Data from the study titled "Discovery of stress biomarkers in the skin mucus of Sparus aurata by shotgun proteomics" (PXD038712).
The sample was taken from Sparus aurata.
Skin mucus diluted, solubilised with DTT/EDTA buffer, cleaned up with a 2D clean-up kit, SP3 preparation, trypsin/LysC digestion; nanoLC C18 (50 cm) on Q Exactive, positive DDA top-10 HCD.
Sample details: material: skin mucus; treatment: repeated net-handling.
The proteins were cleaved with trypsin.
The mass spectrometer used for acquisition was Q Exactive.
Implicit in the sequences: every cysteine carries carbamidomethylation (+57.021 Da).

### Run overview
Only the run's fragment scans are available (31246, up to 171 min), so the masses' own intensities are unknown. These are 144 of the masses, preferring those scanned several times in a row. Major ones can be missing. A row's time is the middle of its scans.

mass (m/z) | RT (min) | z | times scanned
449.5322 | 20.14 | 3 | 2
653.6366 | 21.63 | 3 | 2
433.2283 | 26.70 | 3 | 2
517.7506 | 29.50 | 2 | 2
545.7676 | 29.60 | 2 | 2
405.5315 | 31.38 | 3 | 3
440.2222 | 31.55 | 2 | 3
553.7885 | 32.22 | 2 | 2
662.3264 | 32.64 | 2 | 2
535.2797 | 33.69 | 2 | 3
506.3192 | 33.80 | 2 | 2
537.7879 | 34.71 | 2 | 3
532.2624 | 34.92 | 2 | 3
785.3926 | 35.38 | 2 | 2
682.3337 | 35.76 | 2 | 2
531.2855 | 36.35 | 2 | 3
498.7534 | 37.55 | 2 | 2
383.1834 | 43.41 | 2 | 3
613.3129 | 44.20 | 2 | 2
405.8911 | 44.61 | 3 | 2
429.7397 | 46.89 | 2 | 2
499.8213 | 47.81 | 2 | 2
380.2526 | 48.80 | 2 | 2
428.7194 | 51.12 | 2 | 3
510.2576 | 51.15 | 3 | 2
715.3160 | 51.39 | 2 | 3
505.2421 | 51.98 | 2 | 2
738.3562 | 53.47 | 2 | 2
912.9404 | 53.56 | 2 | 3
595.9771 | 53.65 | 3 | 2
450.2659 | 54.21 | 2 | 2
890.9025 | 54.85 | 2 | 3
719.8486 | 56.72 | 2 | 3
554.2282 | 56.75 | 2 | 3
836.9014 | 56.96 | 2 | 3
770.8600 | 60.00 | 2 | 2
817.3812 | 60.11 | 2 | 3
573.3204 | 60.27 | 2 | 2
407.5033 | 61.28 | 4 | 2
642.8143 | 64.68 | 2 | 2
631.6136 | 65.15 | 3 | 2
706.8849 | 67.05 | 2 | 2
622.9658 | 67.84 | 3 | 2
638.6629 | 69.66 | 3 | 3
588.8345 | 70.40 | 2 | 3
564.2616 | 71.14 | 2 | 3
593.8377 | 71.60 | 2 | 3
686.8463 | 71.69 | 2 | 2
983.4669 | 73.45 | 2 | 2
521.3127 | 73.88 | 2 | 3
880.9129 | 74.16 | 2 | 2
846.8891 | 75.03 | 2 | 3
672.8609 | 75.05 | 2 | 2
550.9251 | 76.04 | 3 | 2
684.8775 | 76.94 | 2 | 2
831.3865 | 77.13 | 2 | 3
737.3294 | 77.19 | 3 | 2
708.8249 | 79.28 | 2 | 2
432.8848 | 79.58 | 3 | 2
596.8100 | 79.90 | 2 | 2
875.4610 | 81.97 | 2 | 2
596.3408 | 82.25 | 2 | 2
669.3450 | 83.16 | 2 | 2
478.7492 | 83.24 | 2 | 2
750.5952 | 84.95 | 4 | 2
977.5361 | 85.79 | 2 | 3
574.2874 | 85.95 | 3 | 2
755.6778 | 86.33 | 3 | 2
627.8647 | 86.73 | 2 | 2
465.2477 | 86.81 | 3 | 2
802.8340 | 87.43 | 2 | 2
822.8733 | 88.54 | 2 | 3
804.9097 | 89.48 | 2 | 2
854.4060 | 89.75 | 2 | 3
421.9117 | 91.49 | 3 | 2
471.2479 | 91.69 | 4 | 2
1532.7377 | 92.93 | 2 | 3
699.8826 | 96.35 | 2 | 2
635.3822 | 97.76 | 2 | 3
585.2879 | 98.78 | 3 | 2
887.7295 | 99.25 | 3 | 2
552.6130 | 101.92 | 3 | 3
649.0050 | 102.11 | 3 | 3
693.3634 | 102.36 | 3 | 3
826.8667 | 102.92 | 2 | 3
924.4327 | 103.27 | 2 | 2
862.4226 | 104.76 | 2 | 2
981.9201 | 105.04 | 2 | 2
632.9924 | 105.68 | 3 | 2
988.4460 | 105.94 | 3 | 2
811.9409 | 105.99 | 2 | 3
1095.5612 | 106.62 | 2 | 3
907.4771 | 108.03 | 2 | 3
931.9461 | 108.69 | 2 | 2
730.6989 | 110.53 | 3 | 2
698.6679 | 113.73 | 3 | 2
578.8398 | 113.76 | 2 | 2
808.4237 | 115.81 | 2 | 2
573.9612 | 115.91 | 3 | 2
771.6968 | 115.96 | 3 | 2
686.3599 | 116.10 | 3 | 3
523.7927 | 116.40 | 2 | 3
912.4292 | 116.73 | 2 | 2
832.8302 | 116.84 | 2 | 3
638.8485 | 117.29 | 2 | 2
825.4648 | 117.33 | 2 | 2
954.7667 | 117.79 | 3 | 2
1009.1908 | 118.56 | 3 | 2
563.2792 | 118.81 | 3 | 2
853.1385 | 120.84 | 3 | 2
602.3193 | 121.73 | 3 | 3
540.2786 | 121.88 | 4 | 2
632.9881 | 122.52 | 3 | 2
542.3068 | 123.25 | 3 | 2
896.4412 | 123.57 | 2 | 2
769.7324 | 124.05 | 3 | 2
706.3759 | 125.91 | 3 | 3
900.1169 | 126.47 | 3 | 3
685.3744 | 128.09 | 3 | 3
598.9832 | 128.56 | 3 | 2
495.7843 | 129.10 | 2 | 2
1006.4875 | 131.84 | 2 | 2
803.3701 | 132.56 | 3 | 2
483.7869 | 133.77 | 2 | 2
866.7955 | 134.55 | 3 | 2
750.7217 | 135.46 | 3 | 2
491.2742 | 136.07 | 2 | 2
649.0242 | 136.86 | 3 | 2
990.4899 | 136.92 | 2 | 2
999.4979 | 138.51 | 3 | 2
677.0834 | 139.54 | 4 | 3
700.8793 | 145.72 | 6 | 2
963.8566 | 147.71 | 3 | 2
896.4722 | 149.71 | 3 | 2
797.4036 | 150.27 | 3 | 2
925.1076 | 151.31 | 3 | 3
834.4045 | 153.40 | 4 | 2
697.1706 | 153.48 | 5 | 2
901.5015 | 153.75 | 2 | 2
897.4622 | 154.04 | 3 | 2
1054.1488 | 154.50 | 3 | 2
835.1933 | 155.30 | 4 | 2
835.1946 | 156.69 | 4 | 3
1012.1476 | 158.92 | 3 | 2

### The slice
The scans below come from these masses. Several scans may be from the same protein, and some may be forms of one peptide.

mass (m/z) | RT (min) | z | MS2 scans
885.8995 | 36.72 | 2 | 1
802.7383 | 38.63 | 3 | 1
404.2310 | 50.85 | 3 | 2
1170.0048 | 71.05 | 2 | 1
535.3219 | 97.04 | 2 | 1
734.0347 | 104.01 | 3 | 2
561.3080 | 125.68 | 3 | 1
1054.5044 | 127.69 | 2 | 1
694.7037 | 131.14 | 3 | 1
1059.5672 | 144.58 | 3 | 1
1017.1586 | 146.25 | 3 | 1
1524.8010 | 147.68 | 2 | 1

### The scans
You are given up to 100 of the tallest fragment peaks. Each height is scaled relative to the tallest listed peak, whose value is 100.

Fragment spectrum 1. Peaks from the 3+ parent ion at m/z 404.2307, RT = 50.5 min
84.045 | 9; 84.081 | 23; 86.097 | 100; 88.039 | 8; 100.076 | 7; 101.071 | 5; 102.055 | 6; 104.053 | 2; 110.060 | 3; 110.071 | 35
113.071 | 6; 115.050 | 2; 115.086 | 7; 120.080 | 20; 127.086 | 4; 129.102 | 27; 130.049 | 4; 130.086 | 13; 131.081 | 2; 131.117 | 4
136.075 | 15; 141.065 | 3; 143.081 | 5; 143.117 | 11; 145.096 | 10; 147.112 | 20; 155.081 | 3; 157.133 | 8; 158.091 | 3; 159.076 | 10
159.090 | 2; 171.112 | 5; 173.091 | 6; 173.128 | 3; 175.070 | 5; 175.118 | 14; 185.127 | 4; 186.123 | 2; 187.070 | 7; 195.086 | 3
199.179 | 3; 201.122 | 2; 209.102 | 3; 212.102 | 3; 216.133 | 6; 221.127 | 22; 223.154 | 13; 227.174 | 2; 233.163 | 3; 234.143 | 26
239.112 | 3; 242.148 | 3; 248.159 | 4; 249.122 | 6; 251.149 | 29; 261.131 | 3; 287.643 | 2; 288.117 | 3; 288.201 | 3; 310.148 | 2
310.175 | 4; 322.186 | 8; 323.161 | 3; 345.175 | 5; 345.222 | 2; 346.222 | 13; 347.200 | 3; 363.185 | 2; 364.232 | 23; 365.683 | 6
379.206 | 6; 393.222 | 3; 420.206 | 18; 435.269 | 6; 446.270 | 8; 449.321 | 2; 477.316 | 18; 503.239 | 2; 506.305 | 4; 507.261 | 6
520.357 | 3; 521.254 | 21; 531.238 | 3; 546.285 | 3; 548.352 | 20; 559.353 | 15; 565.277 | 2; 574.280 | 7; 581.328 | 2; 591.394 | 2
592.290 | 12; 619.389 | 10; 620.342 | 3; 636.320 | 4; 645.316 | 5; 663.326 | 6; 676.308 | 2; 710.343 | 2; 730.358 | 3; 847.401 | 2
What each peak is:
84.045,imm E-H2O
84.081,imm K-NH3
86.097,imm L/I
102.055,imm E
110.071,imm H
115.086,internal AA-CO
129.102,y1-H2O
130.086,y1-NH3
131.081,internal TG-CO
141.065,internal TG-H2O
143.081,internal AA
147.112,y1
157.133,internal LA-CO
159.076,internal TG
173.091,y3-H2O^2+
185.127,internal LA
187.070,internal GE
199.179,internal LI-CO
216.133,y2-H2O
223.154,a2
227.174,internal LI
234.143,y2
251.149,b2
261.131,y5^2+
287.643,y6-H2O^2+
288.117,internal TGE
323.161,y7-H2O^2+
345.175,y3-H2O
346.222,b3-H2O
363.185,y3
364.232,b3
420.206,y4
449.321,a4
477.316,b4
503.239,y5-H2O
520.357,a5
521.254,y5
548.352,b5
574.280,y6-H2O
591.394,a6
592.290,y6
619.389,b6
645.316,y7-H2O
663.326,y7
Candidate sequences:
- HLILAAATGESK | 99%
Source protein: 14-3-3 protein epsilon (LOC115593449, A0A671W001)

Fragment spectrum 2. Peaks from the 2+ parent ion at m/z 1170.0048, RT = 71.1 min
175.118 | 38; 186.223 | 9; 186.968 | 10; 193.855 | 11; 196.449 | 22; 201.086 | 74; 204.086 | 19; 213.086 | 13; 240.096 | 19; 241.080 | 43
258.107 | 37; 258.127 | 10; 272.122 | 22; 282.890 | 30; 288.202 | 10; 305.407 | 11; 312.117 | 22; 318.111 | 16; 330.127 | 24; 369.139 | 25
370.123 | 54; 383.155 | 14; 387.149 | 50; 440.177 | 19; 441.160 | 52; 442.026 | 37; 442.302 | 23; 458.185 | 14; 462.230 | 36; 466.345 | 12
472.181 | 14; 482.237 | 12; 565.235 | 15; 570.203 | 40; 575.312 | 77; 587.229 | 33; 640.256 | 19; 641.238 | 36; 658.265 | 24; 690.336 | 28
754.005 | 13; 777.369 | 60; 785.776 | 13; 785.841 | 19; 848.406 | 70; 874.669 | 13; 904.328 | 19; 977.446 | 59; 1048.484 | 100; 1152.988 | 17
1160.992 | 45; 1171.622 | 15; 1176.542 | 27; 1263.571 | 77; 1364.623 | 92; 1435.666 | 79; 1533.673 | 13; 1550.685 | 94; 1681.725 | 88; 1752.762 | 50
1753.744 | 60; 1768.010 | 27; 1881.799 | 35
What each peak is:
175.118,y1
201.086,internal EA
240.096,b2-H2O
241.080,b2-NH3
258.107,b2
272.122,internal AEA
312.117,internal EEA-H2O
318.111,internal AMD
330.127,internal EEA
369.139,b3-H2O
370.123,b3-NH3
387.149,b3
440.177,b4-H2O
441.160,b4-NH3
458.185,b4
462.230,y4
570.203,b5-NH3
575.312,y5
587.229,b5
640.256,b6-H2O
641.238,b6-NH3
658.265,b6
690.336,y6
777.369,y7
848.406,y8
904.328,b8
977.446,y9
1048.484,y10
1160.992,precursor-H2O^2+
1176.542,y11
1263.571,y12
1364.623,y13
1435.666,y14
1550.685,y15
1681.725,y16
1752.762,y17
1881.799,y18
Candidate sequences:
- QEEAEAMDATSQAEASDLSAER | 99%
Source protein: DNA replication licensing factor MCM3 (MCM3, A0A671WTF9)

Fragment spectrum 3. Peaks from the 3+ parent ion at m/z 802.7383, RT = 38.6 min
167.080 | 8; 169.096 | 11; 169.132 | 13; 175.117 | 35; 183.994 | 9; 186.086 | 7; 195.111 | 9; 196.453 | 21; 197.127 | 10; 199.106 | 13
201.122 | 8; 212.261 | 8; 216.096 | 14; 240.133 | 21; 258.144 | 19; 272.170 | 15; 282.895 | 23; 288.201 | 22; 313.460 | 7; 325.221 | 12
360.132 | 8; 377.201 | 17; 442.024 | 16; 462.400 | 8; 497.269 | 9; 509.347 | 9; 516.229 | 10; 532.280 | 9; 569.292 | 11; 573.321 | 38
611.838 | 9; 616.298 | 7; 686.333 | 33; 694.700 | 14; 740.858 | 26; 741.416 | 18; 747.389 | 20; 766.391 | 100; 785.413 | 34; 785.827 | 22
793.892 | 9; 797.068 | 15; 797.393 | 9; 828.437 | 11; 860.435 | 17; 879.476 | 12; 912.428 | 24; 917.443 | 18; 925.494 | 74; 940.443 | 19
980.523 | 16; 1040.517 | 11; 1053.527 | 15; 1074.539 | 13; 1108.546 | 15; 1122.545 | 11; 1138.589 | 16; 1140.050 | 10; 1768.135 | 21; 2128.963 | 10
What each peak is:
175.117,y1
201.122,b2
497.269,b5-H2O
532.280,y4
766.391,y6
797.068,precursor-NH3^3+
860.435,b17-H2O^2+
879.476,y7
940.443,b9
980.523,y8
1053.527,b10
1122.545,b11-H2O
1138.589,y10
Candidate sequences:
- VTNISHSSNISQSATLPHQTQR | 90%
Source protein: Uncharacterized LOC115591284 (LOC115591284, A0A671UTC1)
Probably mixed in: KEEEVAPEPVKEDPSPAPVTEK/3 at m/z 802.41, with b2 258.144, y3 377.201, b4 516.229, y5 573.321, b6 686.333, y8 828.437, b8 912.428, y9 925.494, y10 1040.517, b10 1108.546

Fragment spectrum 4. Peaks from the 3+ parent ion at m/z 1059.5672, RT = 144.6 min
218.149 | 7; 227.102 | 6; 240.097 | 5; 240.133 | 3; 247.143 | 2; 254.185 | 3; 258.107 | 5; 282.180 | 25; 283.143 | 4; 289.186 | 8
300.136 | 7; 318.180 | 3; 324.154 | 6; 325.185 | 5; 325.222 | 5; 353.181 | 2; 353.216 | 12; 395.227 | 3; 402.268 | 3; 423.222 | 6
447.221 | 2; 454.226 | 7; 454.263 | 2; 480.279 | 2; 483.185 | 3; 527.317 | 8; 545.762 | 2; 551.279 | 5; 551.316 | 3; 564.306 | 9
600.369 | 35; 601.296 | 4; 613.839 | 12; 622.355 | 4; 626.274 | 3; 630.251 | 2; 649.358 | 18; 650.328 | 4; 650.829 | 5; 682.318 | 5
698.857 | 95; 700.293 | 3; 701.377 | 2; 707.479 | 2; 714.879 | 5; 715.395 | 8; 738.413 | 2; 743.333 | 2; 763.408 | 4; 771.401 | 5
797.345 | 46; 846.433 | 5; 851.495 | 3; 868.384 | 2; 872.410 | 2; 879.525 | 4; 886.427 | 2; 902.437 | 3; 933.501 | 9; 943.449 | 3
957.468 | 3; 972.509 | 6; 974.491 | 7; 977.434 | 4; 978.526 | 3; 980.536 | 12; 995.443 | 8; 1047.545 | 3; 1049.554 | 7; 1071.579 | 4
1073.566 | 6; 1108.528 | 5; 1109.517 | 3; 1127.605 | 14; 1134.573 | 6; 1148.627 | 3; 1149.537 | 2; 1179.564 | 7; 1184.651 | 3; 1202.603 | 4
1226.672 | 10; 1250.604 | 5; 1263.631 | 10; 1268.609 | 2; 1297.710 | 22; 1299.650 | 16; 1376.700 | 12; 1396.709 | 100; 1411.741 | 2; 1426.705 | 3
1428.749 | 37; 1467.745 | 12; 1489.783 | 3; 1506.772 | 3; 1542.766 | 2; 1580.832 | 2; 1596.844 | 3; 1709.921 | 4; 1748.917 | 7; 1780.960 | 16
What each peak is:
218.149,y2
227.102,internal PE
247.143,internal FV
282.180,internal PAL
289.186,y3
300.136,internal AMP
318.180,internal FVA
324.154,internal PPE
325.185,internal PNL
353.216,internal PALA
402.268,y4
423.222,internal PPEV
447.221,internal EFVA
454.226,internal PNLE
454.263,internal PTLAA
527.317,b5
551.279,internal PPEVQ
564.306,b10^2+
600.369,y6
601.296,internal PNLEF
613.839,b11^2+
649.358,b12^2+
650.328,y12^2+
650.829,y12^2+ 13C
682.318,internal PPEVQM
698.857,y13^2+
700.293,internal PEVQMD
714.879,b13^2+
715.395,y7
738.413,b7
763.408,b14^2+
846.433,y8
851.495,b8
957.468,y9-NH3
974.491,y9
980.536,b9
1073.566,y10
1127.605,b10
1202.603,y11
1226.672,b11
1297.710,b12
1299.650,y12
1396.709,y13
1428.749,b13
1467.745,y14
1506.772,b29-H2O^2+
1580.832,y15
1596.844,b15
1709.921,b16
1748.917,y17
1780.960,b17
Candidate sequences:
- KLIGDPNLEFVAMPALAPPEVQMDPTLAAK | 99%
Source protein: GTP-binding nuclear protein Ran (RAN, A0A671V8D0)
Probably mixed in: FYGDFILESNPATFEAAVK/2 at m/z 1060.02, with b4 483.185, b5 630.251, b6 743.333, y9 933.501, y10 1047.545, y11 1134.573, y13 1376.700, y14 1489.783

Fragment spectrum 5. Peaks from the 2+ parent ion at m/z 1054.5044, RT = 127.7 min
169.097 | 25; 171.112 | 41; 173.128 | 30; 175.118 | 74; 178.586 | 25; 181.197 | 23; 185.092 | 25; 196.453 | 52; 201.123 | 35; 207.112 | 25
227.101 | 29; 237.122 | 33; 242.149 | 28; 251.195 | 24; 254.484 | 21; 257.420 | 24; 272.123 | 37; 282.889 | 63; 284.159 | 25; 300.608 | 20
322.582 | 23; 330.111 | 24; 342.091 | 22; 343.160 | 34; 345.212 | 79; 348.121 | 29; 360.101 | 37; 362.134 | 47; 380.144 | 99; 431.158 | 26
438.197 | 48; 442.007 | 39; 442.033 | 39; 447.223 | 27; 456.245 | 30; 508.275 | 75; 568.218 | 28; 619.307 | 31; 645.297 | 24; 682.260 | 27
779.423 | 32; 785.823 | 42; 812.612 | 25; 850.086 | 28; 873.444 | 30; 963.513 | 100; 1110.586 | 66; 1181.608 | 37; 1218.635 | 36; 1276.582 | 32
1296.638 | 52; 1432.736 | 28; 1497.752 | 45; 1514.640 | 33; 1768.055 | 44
What each peak is:
237.122,a2
272.123,internal PSS
330.111,internal TDM-H2O
343.160,internal PSSA
345.212,y3
348.121,internal TDM
362.134,b3-H2O
380.144,b3
447.223,internal LDAF
456.245,internal PSSAI
508.275,y4
619.307,internal PSSAIY
779.423,y7
963.513,y9
1110.586,y10
1181.608,y11
1296.638,y12
Candidate sequences:
- YTDMTSLDAFPSSAIYPTK | 90%
Source protein: DNA replication licensing factor MCM3 (MCM3, A0A671WTF9)

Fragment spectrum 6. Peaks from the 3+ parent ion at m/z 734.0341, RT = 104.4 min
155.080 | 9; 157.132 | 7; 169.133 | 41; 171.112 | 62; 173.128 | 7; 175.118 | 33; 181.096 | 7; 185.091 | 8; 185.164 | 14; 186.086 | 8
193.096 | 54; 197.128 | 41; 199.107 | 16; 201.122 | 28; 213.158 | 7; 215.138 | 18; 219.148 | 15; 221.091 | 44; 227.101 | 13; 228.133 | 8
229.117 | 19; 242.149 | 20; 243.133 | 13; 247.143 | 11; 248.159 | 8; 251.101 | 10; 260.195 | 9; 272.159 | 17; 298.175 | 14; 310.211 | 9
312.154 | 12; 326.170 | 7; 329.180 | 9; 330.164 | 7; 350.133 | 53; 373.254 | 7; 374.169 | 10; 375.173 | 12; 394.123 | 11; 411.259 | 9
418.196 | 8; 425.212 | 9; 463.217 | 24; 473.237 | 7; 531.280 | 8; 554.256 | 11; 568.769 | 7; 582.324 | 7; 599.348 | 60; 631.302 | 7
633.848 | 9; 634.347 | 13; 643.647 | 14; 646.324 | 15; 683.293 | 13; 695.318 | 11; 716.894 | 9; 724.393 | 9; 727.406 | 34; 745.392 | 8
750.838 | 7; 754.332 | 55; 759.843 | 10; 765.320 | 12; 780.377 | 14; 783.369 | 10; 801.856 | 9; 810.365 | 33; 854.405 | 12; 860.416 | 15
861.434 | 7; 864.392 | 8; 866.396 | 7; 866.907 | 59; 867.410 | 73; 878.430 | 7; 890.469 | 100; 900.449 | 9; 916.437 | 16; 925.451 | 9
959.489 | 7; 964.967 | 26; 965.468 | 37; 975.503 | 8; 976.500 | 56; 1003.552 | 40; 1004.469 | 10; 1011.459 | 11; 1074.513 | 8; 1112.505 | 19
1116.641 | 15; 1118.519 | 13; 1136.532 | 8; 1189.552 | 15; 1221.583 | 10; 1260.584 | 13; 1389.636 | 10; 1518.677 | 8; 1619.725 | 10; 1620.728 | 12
What each peak is:
171.112,b2
175.118,y1
272.159,b3
298.175,internal VTP
310.211,internal PVL
411.259,internal TPVL
425.212,y3
554.256,y4
643.647,y17^3+
683.293,y5
695.318,y12^2+
750.838,y13-H2O^2+
754.332,y6
759.843,y13^2+
801.856,y14-NH3^2+
810.365,y14^2+
866.907,y15^2+
867.410,y7
916.437,y16^2+
964.967,y17^2+
965.468,y17^2+ 13C
1004.469,y8
1118.519,y9
1189.552,y10
1260.584,y11
1389.636,y12
1518.677,y13
1619.725,y14
1620.728,y14 13C
Candidate sequences:
- AVTPVLTEEAANHIAEEYSR | 99%
Source protein: DNA replication licensing factor MCM3 (MCM3, A0A671WTF9)

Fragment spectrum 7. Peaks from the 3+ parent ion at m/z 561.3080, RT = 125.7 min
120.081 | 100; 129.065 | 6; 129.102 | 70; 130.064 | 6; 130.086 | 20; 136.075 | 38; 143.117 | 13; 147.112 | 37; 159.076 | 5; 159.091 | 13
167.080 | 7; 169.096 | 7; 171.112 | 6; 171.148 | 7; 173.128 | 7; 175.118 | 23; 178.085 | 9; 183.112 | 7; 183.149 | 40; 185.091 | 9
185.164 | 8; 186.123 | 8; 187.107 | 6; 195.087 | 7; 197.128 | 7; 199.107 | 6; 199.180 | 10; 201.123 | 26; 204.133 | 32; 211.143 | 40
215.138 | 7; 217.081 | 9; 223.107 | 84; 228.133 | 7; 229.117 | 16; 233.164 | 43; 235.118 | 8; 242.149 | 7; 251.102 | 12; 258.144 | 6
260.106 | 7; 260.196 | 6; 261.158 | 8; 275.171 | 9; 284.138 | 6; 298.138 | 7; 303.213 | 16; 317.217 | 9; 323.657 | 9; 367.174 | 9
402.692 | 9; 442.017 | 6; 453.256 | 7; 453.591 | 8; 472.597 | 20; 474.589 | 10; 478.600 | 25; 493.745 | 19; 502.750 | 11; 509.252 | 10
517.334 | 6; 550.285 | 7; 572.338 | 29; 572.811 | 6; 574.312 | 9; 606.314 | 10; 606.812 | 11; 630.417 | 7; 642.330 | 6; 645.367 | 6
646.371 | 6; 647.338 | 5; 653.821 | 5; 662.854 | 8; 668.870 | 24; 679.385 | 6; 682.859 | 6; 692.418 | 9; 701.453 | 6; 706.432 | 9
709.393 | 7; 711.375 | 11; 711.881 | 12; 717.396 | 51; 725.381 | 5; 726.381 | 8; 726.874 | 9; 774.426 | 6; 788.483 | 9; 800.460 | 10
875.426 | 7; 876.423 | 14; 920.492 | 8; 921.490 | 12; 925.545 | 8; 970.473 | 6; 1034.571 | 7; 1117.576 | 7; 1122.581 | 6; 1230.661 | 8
What each peak is:
120.081,imm F
129.102,y1-H2O
130.086,y1-NH3
147.112,y1
186.123,y2-H2O
187.107,y2-NH3
204.133,y2
233.164,a2
242.149,internal LAG
258.144,y3-NH3
261.158,b2
275.171,y3
474.589,y13^3+
572.338,y6
574.312,y11-CH4SO^2+
606.314,y11^2+
606.812,y11^2+ 13C
662.854,y12^2+
679.385,y13-CH4SO^2+
709.393,y7
711.375,y13^2+
711.881,y13^2+ 13C
970.473,y9
1230.661,b11-CH4SO
Candidate sequences:
- LFPLIQNM[Oxidation]HPSLAGK | 99%
Source protein: Polyadenylate-binding protein (pabpc1a, A0A671V875)

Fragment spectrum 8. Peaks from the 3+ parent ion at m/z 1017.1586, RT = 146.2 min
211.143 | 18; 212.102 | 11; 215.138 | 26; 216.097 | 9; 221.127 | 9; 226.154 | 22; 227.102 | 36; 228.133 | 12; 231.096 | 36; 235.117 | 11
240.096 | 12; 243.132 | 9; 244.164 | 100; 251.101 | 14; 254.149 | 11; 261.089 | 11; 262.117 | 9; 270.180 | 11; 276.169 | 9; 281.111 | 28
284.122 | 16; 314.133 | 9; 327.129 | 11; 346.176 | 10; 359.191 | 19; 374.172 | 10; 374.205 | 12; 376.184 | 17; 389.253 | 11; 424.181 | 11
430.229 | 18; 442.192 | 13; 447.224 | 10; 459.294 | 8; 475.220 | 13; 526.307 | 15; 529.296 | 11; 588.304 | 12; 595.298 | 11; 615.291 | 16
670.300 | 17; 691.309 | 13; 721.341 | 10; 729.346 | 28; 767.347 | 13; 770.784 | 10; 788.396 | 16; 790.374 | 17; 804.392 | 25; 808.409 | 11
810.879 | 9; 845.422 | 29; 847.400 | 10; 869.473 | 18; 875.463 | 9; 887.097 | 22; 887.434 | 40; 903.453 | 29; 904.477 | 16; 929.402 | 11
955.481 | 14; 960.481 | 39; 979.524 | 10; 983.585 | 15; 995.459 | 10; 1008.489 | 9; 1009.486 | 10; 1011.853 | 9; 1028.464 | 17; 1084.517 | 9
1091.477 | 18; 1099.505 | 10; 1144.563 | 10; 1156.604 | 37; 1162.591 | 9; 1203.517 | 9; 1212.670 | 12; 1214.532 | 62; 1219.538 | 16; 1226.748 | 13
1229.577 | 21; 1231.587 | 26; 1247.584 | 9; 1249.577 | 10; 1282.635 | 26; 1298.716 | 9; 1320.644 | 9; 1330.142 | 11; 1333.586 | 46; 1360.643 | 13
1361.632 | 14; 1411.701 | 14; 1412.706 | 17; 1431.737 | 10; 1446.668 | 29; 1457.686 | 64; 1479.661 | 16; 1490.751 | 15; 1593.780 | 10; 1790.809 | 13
What each peak is:
211.143,b2
226.154,y2-H2O
244.164,y2
254.149,internal VGP
270.180,internal VVA
284.122,internal ADP
314.133,internal PES
359.191,y3
374.205,internal PIY
430.229,y4
442.192,internal PESQ
529.296,y5
670.300,internal PESQLD
691.309,internal PIYMGE
729.346,y13^2+
788.396,y7
804.392,b7
810.879,y14^2+
875.463,a8
903.453,b8
960.481,b9
1144.563,y10
1156.604,b11
1231.587,y11
1360.643,y12
1411.701,b13-H2O
1412.706,b13-H2O 13C
1457.686,y13
Candidate sequences:
- LPIYMGEVGPVWSYPESQLDCVVADPK | 98%
Source protein: Sorting nexin (SNX9, A0A671Y6U7)

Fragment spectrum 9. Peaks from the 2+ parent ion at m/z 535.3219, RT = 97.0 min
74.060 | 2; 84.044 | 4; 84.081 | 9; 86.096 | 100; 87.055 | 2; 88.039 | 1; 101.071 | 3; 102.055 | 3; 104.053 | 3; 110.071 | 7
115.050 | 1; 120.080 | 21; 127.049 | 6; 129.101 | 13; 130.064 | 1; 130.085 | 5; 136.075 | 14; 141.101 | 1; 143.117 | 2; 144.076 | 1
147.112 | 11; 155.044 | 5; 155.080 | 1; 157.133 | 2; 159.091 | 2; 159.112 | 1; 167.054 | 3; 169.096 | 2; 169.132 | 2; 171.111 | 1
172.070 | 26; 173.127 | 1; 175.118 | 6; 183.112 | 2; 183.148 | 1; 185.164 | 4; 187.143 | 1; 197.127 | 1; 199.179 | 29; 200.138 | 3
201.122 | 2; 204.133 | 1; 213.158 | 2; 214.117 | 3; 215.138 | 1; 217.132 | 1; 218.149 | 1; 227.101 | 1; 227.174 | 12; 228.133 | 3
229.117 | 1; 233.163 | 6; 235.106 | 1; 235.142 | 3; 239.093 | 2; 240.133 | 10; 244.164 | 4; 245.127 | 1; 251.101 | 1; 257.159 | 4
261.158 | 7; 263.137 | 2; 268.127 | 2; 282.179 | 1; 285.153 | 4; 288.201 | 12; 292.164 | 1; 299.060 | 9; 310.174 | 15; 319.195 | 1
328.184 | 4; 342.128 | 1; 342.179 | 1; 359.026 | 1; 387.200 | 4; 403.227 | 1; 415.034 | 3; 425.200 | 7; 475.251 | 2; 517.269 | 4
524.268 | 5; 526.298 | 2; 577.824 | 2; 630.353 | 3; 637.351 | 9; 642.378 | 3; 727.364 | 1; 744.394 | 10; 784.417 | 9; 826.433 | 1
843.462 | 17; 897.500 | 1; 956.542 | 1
What each peak is:
86.096,imm L/I
87.055,imm N
88.039,imm D
175.118,y1
199.179,a2
227.174,b2
288.201,y2
403.227,y3
517.269,y4
630.353,y5
727.364,y6-NH3
744.394,y6
826.433,y7-NH3
843.462,y7
956.542,y8
Candidate sequences:
- LIVNINDLR | 99%
Source protein: DNA replication licensing factor MCM3 (MCM3, A0A671WTF9)
Probably mixed in: GNIFLVDYK/2 at m/z 534.79, with y1 147.112, b2 172.070, b3 285.153, y2 310.174, y3 425.200, y4 524.268, y5 637.351, y6 784.417, y7 897.500

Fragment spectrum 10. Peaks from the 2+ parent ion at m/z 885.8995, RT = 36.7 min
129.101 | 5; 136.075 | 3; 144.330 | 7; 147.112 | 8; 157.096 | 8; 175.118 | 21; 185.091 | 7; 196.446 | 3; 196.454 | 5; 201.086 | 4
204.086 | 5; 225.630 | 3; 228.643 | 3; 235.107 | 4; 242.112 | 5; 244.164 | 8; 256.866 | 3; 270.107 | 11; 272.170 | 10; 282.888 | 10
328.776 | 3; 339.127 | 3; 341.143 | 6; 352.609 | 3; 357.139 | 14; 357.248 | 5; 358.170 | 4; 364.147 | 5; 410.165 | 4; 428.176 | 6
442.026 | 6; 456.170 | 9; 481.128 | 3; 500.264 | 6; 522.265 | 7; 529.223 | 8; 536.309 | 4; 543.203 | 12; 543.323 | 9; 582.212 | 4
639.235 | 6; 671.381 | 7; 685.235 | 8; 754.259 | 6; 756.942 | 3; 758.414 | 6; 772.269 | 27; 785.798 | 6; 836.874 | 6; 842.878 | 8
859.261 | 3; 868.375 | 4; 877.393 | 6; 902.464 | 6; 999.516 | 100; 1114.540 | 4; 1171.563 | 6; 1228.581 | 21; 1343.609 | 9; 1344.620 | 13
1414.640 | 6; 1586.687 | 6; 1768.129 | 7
What each peak is:
157.096,a2
175.118,y1
185.091,b2
242.112,b3
270.107,internal PGD
272.170,y2
339.127,b4-H2O
341.143,internal PGDA
357.139,b4
410.165,b5-H2O
428.176,b5
456.170,internal PGDAD
500.264,y10^2+
543.203,b6
543.323,y5
582.212,b7-H2O
639.235,b8-H2O
671.381,y6
754.259,b9-H2O
758.414,y7
772.269,b9
902.464,y9
999.516,y10
1114.540,y11
1171.563,y12
1228.581,y13
1343.609,y14
1344.620,y14 13C
1414.640,y15
1586.687,y17
Candidate sequences:
- SPGDADGGDPGSSQGTLPR | 99%
Source protein: Uncharacterized LOC115591284 (LOC115591284, A0A671UTC1)

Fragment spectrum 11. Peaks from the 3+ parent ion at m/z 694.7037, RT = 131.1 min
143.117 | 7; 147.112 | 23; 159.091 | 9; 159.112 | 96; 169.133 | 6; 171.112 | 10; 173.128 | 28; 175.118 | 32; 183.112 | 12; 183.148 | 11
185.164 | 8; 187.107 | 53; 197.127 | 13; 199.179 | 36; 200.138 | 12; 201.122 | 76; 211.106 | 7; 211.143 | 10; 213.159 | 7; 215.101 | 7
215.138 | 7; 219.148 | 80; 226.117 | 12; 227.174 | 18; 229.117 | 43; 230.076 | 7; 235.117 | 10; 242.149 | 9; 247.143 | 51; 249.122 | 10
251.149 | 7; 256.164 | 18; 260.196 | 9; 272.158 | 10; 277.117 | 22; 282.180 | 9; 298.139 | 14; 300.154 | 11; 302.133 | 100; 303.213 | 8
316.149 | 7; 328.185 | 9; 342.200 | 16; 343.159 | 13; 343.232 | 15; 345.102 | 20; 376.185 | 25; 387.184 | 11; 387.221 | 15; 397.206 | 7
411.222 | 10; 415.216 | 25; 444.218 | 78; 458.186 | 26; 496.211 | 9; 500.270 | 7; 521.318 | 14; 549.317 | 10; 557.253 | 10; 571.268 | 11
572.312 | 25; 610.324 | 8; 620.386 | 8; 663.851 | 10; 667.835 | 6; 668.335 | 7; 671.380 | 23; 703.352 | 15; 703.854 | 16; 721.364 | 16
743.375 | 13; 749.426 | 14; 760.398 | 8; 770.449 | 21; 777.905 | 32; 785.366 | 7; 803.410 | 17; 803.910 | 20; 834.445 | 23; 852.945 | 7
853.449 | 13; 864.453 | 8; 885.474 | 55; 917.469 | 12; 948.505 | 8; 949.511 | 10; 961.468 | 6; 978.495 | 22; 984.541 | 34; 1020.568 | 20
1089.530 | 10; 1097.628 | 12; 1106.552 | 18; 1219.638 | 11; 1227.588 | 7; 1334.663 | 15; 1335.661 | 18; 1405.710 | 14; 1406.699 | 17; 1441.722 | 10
What each peak is:
159.112,a2
175.118,y1
187.107,b2
302.133,b3
328.185,internal VDI
342.200,internal DII
343.159,internal LDN
345.102,internal DND
387.221,a4
397.206,b4-H2O
415.216,b4
444.218,y4
458.186,internal LDND
549.317,y10^2+
572.312,y5
663.851,y12^2+
671.380,y6
721.364,y13^2+
770.449,y7
777.905,y14^2+
834.445,y15^2+
885.474,y8
948.505,y17^2+
984.541,y9
1097.628,y10
1441.722,y13
Candidate sequences:
- SVDIILDNDLVDVVKPGDR | 90%
Source protein: DNA replication licensing factor MCM3 (MCM3, A0A671WTF9)

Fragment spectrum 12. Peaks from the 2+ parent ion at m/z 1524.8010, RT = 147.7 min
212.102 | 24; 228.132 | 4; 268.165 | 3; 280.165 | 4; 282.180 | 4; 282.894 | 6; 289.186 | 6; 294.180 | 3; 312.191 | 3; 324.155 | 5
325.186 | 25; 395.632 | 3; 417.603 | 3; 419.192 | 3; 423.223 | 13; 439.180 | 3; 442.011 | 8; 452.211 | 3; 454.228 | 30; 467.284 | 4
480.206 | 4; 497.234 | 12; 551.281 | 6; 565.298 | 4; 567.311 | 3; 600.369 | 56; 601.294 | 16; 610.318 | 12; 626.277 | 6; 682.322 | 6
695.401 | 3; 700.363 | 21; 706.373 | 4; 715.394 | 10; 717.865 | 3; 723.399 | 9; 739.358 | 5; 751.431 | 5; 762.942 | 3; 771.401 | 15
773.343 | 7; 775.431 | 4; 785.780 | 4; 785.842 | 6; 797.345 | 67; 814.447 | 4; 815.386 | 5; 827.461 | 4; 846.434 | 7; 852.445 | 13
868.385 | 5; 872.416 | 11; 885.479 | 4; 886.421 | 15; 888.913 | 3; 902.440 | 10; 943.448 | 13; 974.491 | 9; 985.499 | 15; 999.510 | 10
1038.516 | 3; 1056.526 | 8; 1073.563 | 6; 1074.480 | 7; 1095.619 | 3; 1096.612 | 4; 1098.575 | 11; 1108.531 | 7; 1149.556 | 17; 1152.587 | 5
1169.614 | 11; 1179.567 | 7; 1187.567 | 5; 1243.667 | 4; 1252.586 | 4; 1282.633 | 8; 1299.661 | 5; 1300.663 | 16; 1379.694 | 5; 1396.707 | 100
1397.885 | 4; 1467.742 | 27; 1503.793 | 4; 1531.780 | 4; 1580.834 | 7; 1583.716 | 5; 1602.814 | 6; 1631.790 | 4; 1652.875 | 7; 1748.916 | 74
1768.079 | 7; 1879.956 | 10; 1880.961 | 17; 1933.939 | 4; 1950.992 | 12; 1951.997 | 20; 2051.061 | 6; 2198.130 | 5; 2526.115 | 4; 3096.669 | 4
Compared with scan 4, the neutral mass is about 128.09 Da lighter. Shared peaks include scan 4's y8, y9, y10, y12, y13, y14, y15 and y17. Moved by the same mass: that scan's b7 to 610.318 (b6 here), b8 to 723.399 (b7 here), b9 to 852.445 (b8 here), b10 to 999.510 (b9 here), b11 to 1098.575 (b10 here).
What each peak is:
212.102,internal PN
228.132,internal NL
282.180,internal PAL
289.186,y3
294.180,internal PTL-H2O
312.191,internal PTL
324.155,internal PPE
325.186,internal PNL
423.223,internal PPEV
454.228,internal PNLE
551.281,internal PPEVQ
600.369,y6
601.294,internal PNLEF
610.318,b6
682.322,internal PPEVQM
695.401,a7
700.363,internal PNLEFV
706.373,b7-NH3
715.394,y7
723.399,b7
846.434,y8
852.445,b8
974.491,y9
999.510,b9
1056.526,y10-NH3
1073.563,y10
1098.575,b10
1152.587,b11-NH3
1169.614,b11
1282.633,b12-H2O
1299.661,y12
1300.663,b12
1379.694,b13-H2O
1396.707,y13
1467.742,y14
1580.834,y15
1652.875,b16
1748.916,y17
1879.956,y18
1880.961,y18 13C
1950.992,y19
1951.997,y19 13C
Candidate sequences:
- LIGDPNLEFVAMPALAPPEVQMDPTLAAK | 90%
Source protein: GTP-binding nuclear protein Ran (RAN, A0A671V8D0)

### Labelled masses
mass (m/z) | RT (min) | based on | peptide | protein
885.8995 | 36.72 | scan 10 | SPGDADGGDPGSSQGTLPR | Uncharacterized LOC115591284 (A0A671UTC1)
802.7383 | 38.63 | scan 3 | VTNISHSSNISQSATLPHQTQR | Uncharacterized LOC115591284 (A0A671UTC1)
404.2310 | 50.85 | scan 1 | HLILAAATGESK | 14-3-3 protein epsilon (A0A671W001)
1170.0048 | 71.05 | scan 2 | QEEAEAMDATSQAEASDLSAER | MCM3
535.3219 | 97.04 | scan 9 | LIVNINDLR | MCM3
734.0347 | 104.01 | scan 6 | AVTPVLTEEAANHIAEEYSR | MCM3
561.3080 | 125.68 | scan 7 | LFPLIQNM[Oxidation]HPSLAGK | pabpc1a
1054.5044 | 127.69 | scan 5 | YTDMTSLDAFPSSAIYPTK | MCM3
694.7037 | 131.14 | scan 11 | SVDIILDNDLVDVVKPGDR | MCM3
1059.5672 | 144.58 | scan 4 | KLIGDPNLEFVAMPALAPPEVQMDPTLAAK | RAN
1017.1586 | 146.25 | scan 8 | LPIYMGEVGPVWSYPESQLDCVVADPK | SNX9
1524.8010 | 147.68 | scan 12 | LIGDPNLEFVAMPALAPPEVQMDPTLAAK | RAN

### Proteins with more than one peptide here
- Scans 2, 5, 6, 9 and 11: 5 peptides of DNA replication licensing factor MCM3 (MCM3, A0A671WTF9). These scans cover residues 49-57, 161-179, 218-236, 579-598 and 731-752 of its 817 residues.
- Scans 3 and 10: 2 peptides of Uncharacterized LOC115591284 (LOC115591284, A0A671UTC1). These scans cover residues 1034-1055 and 1304-1322 of its 2029 residues.
- Scans 4 and 12: 2 peptides of GTP-binding nuclear protein Ran (RAN, A0A671V8D0). These scans cover residues 183-212 of its 232 residues.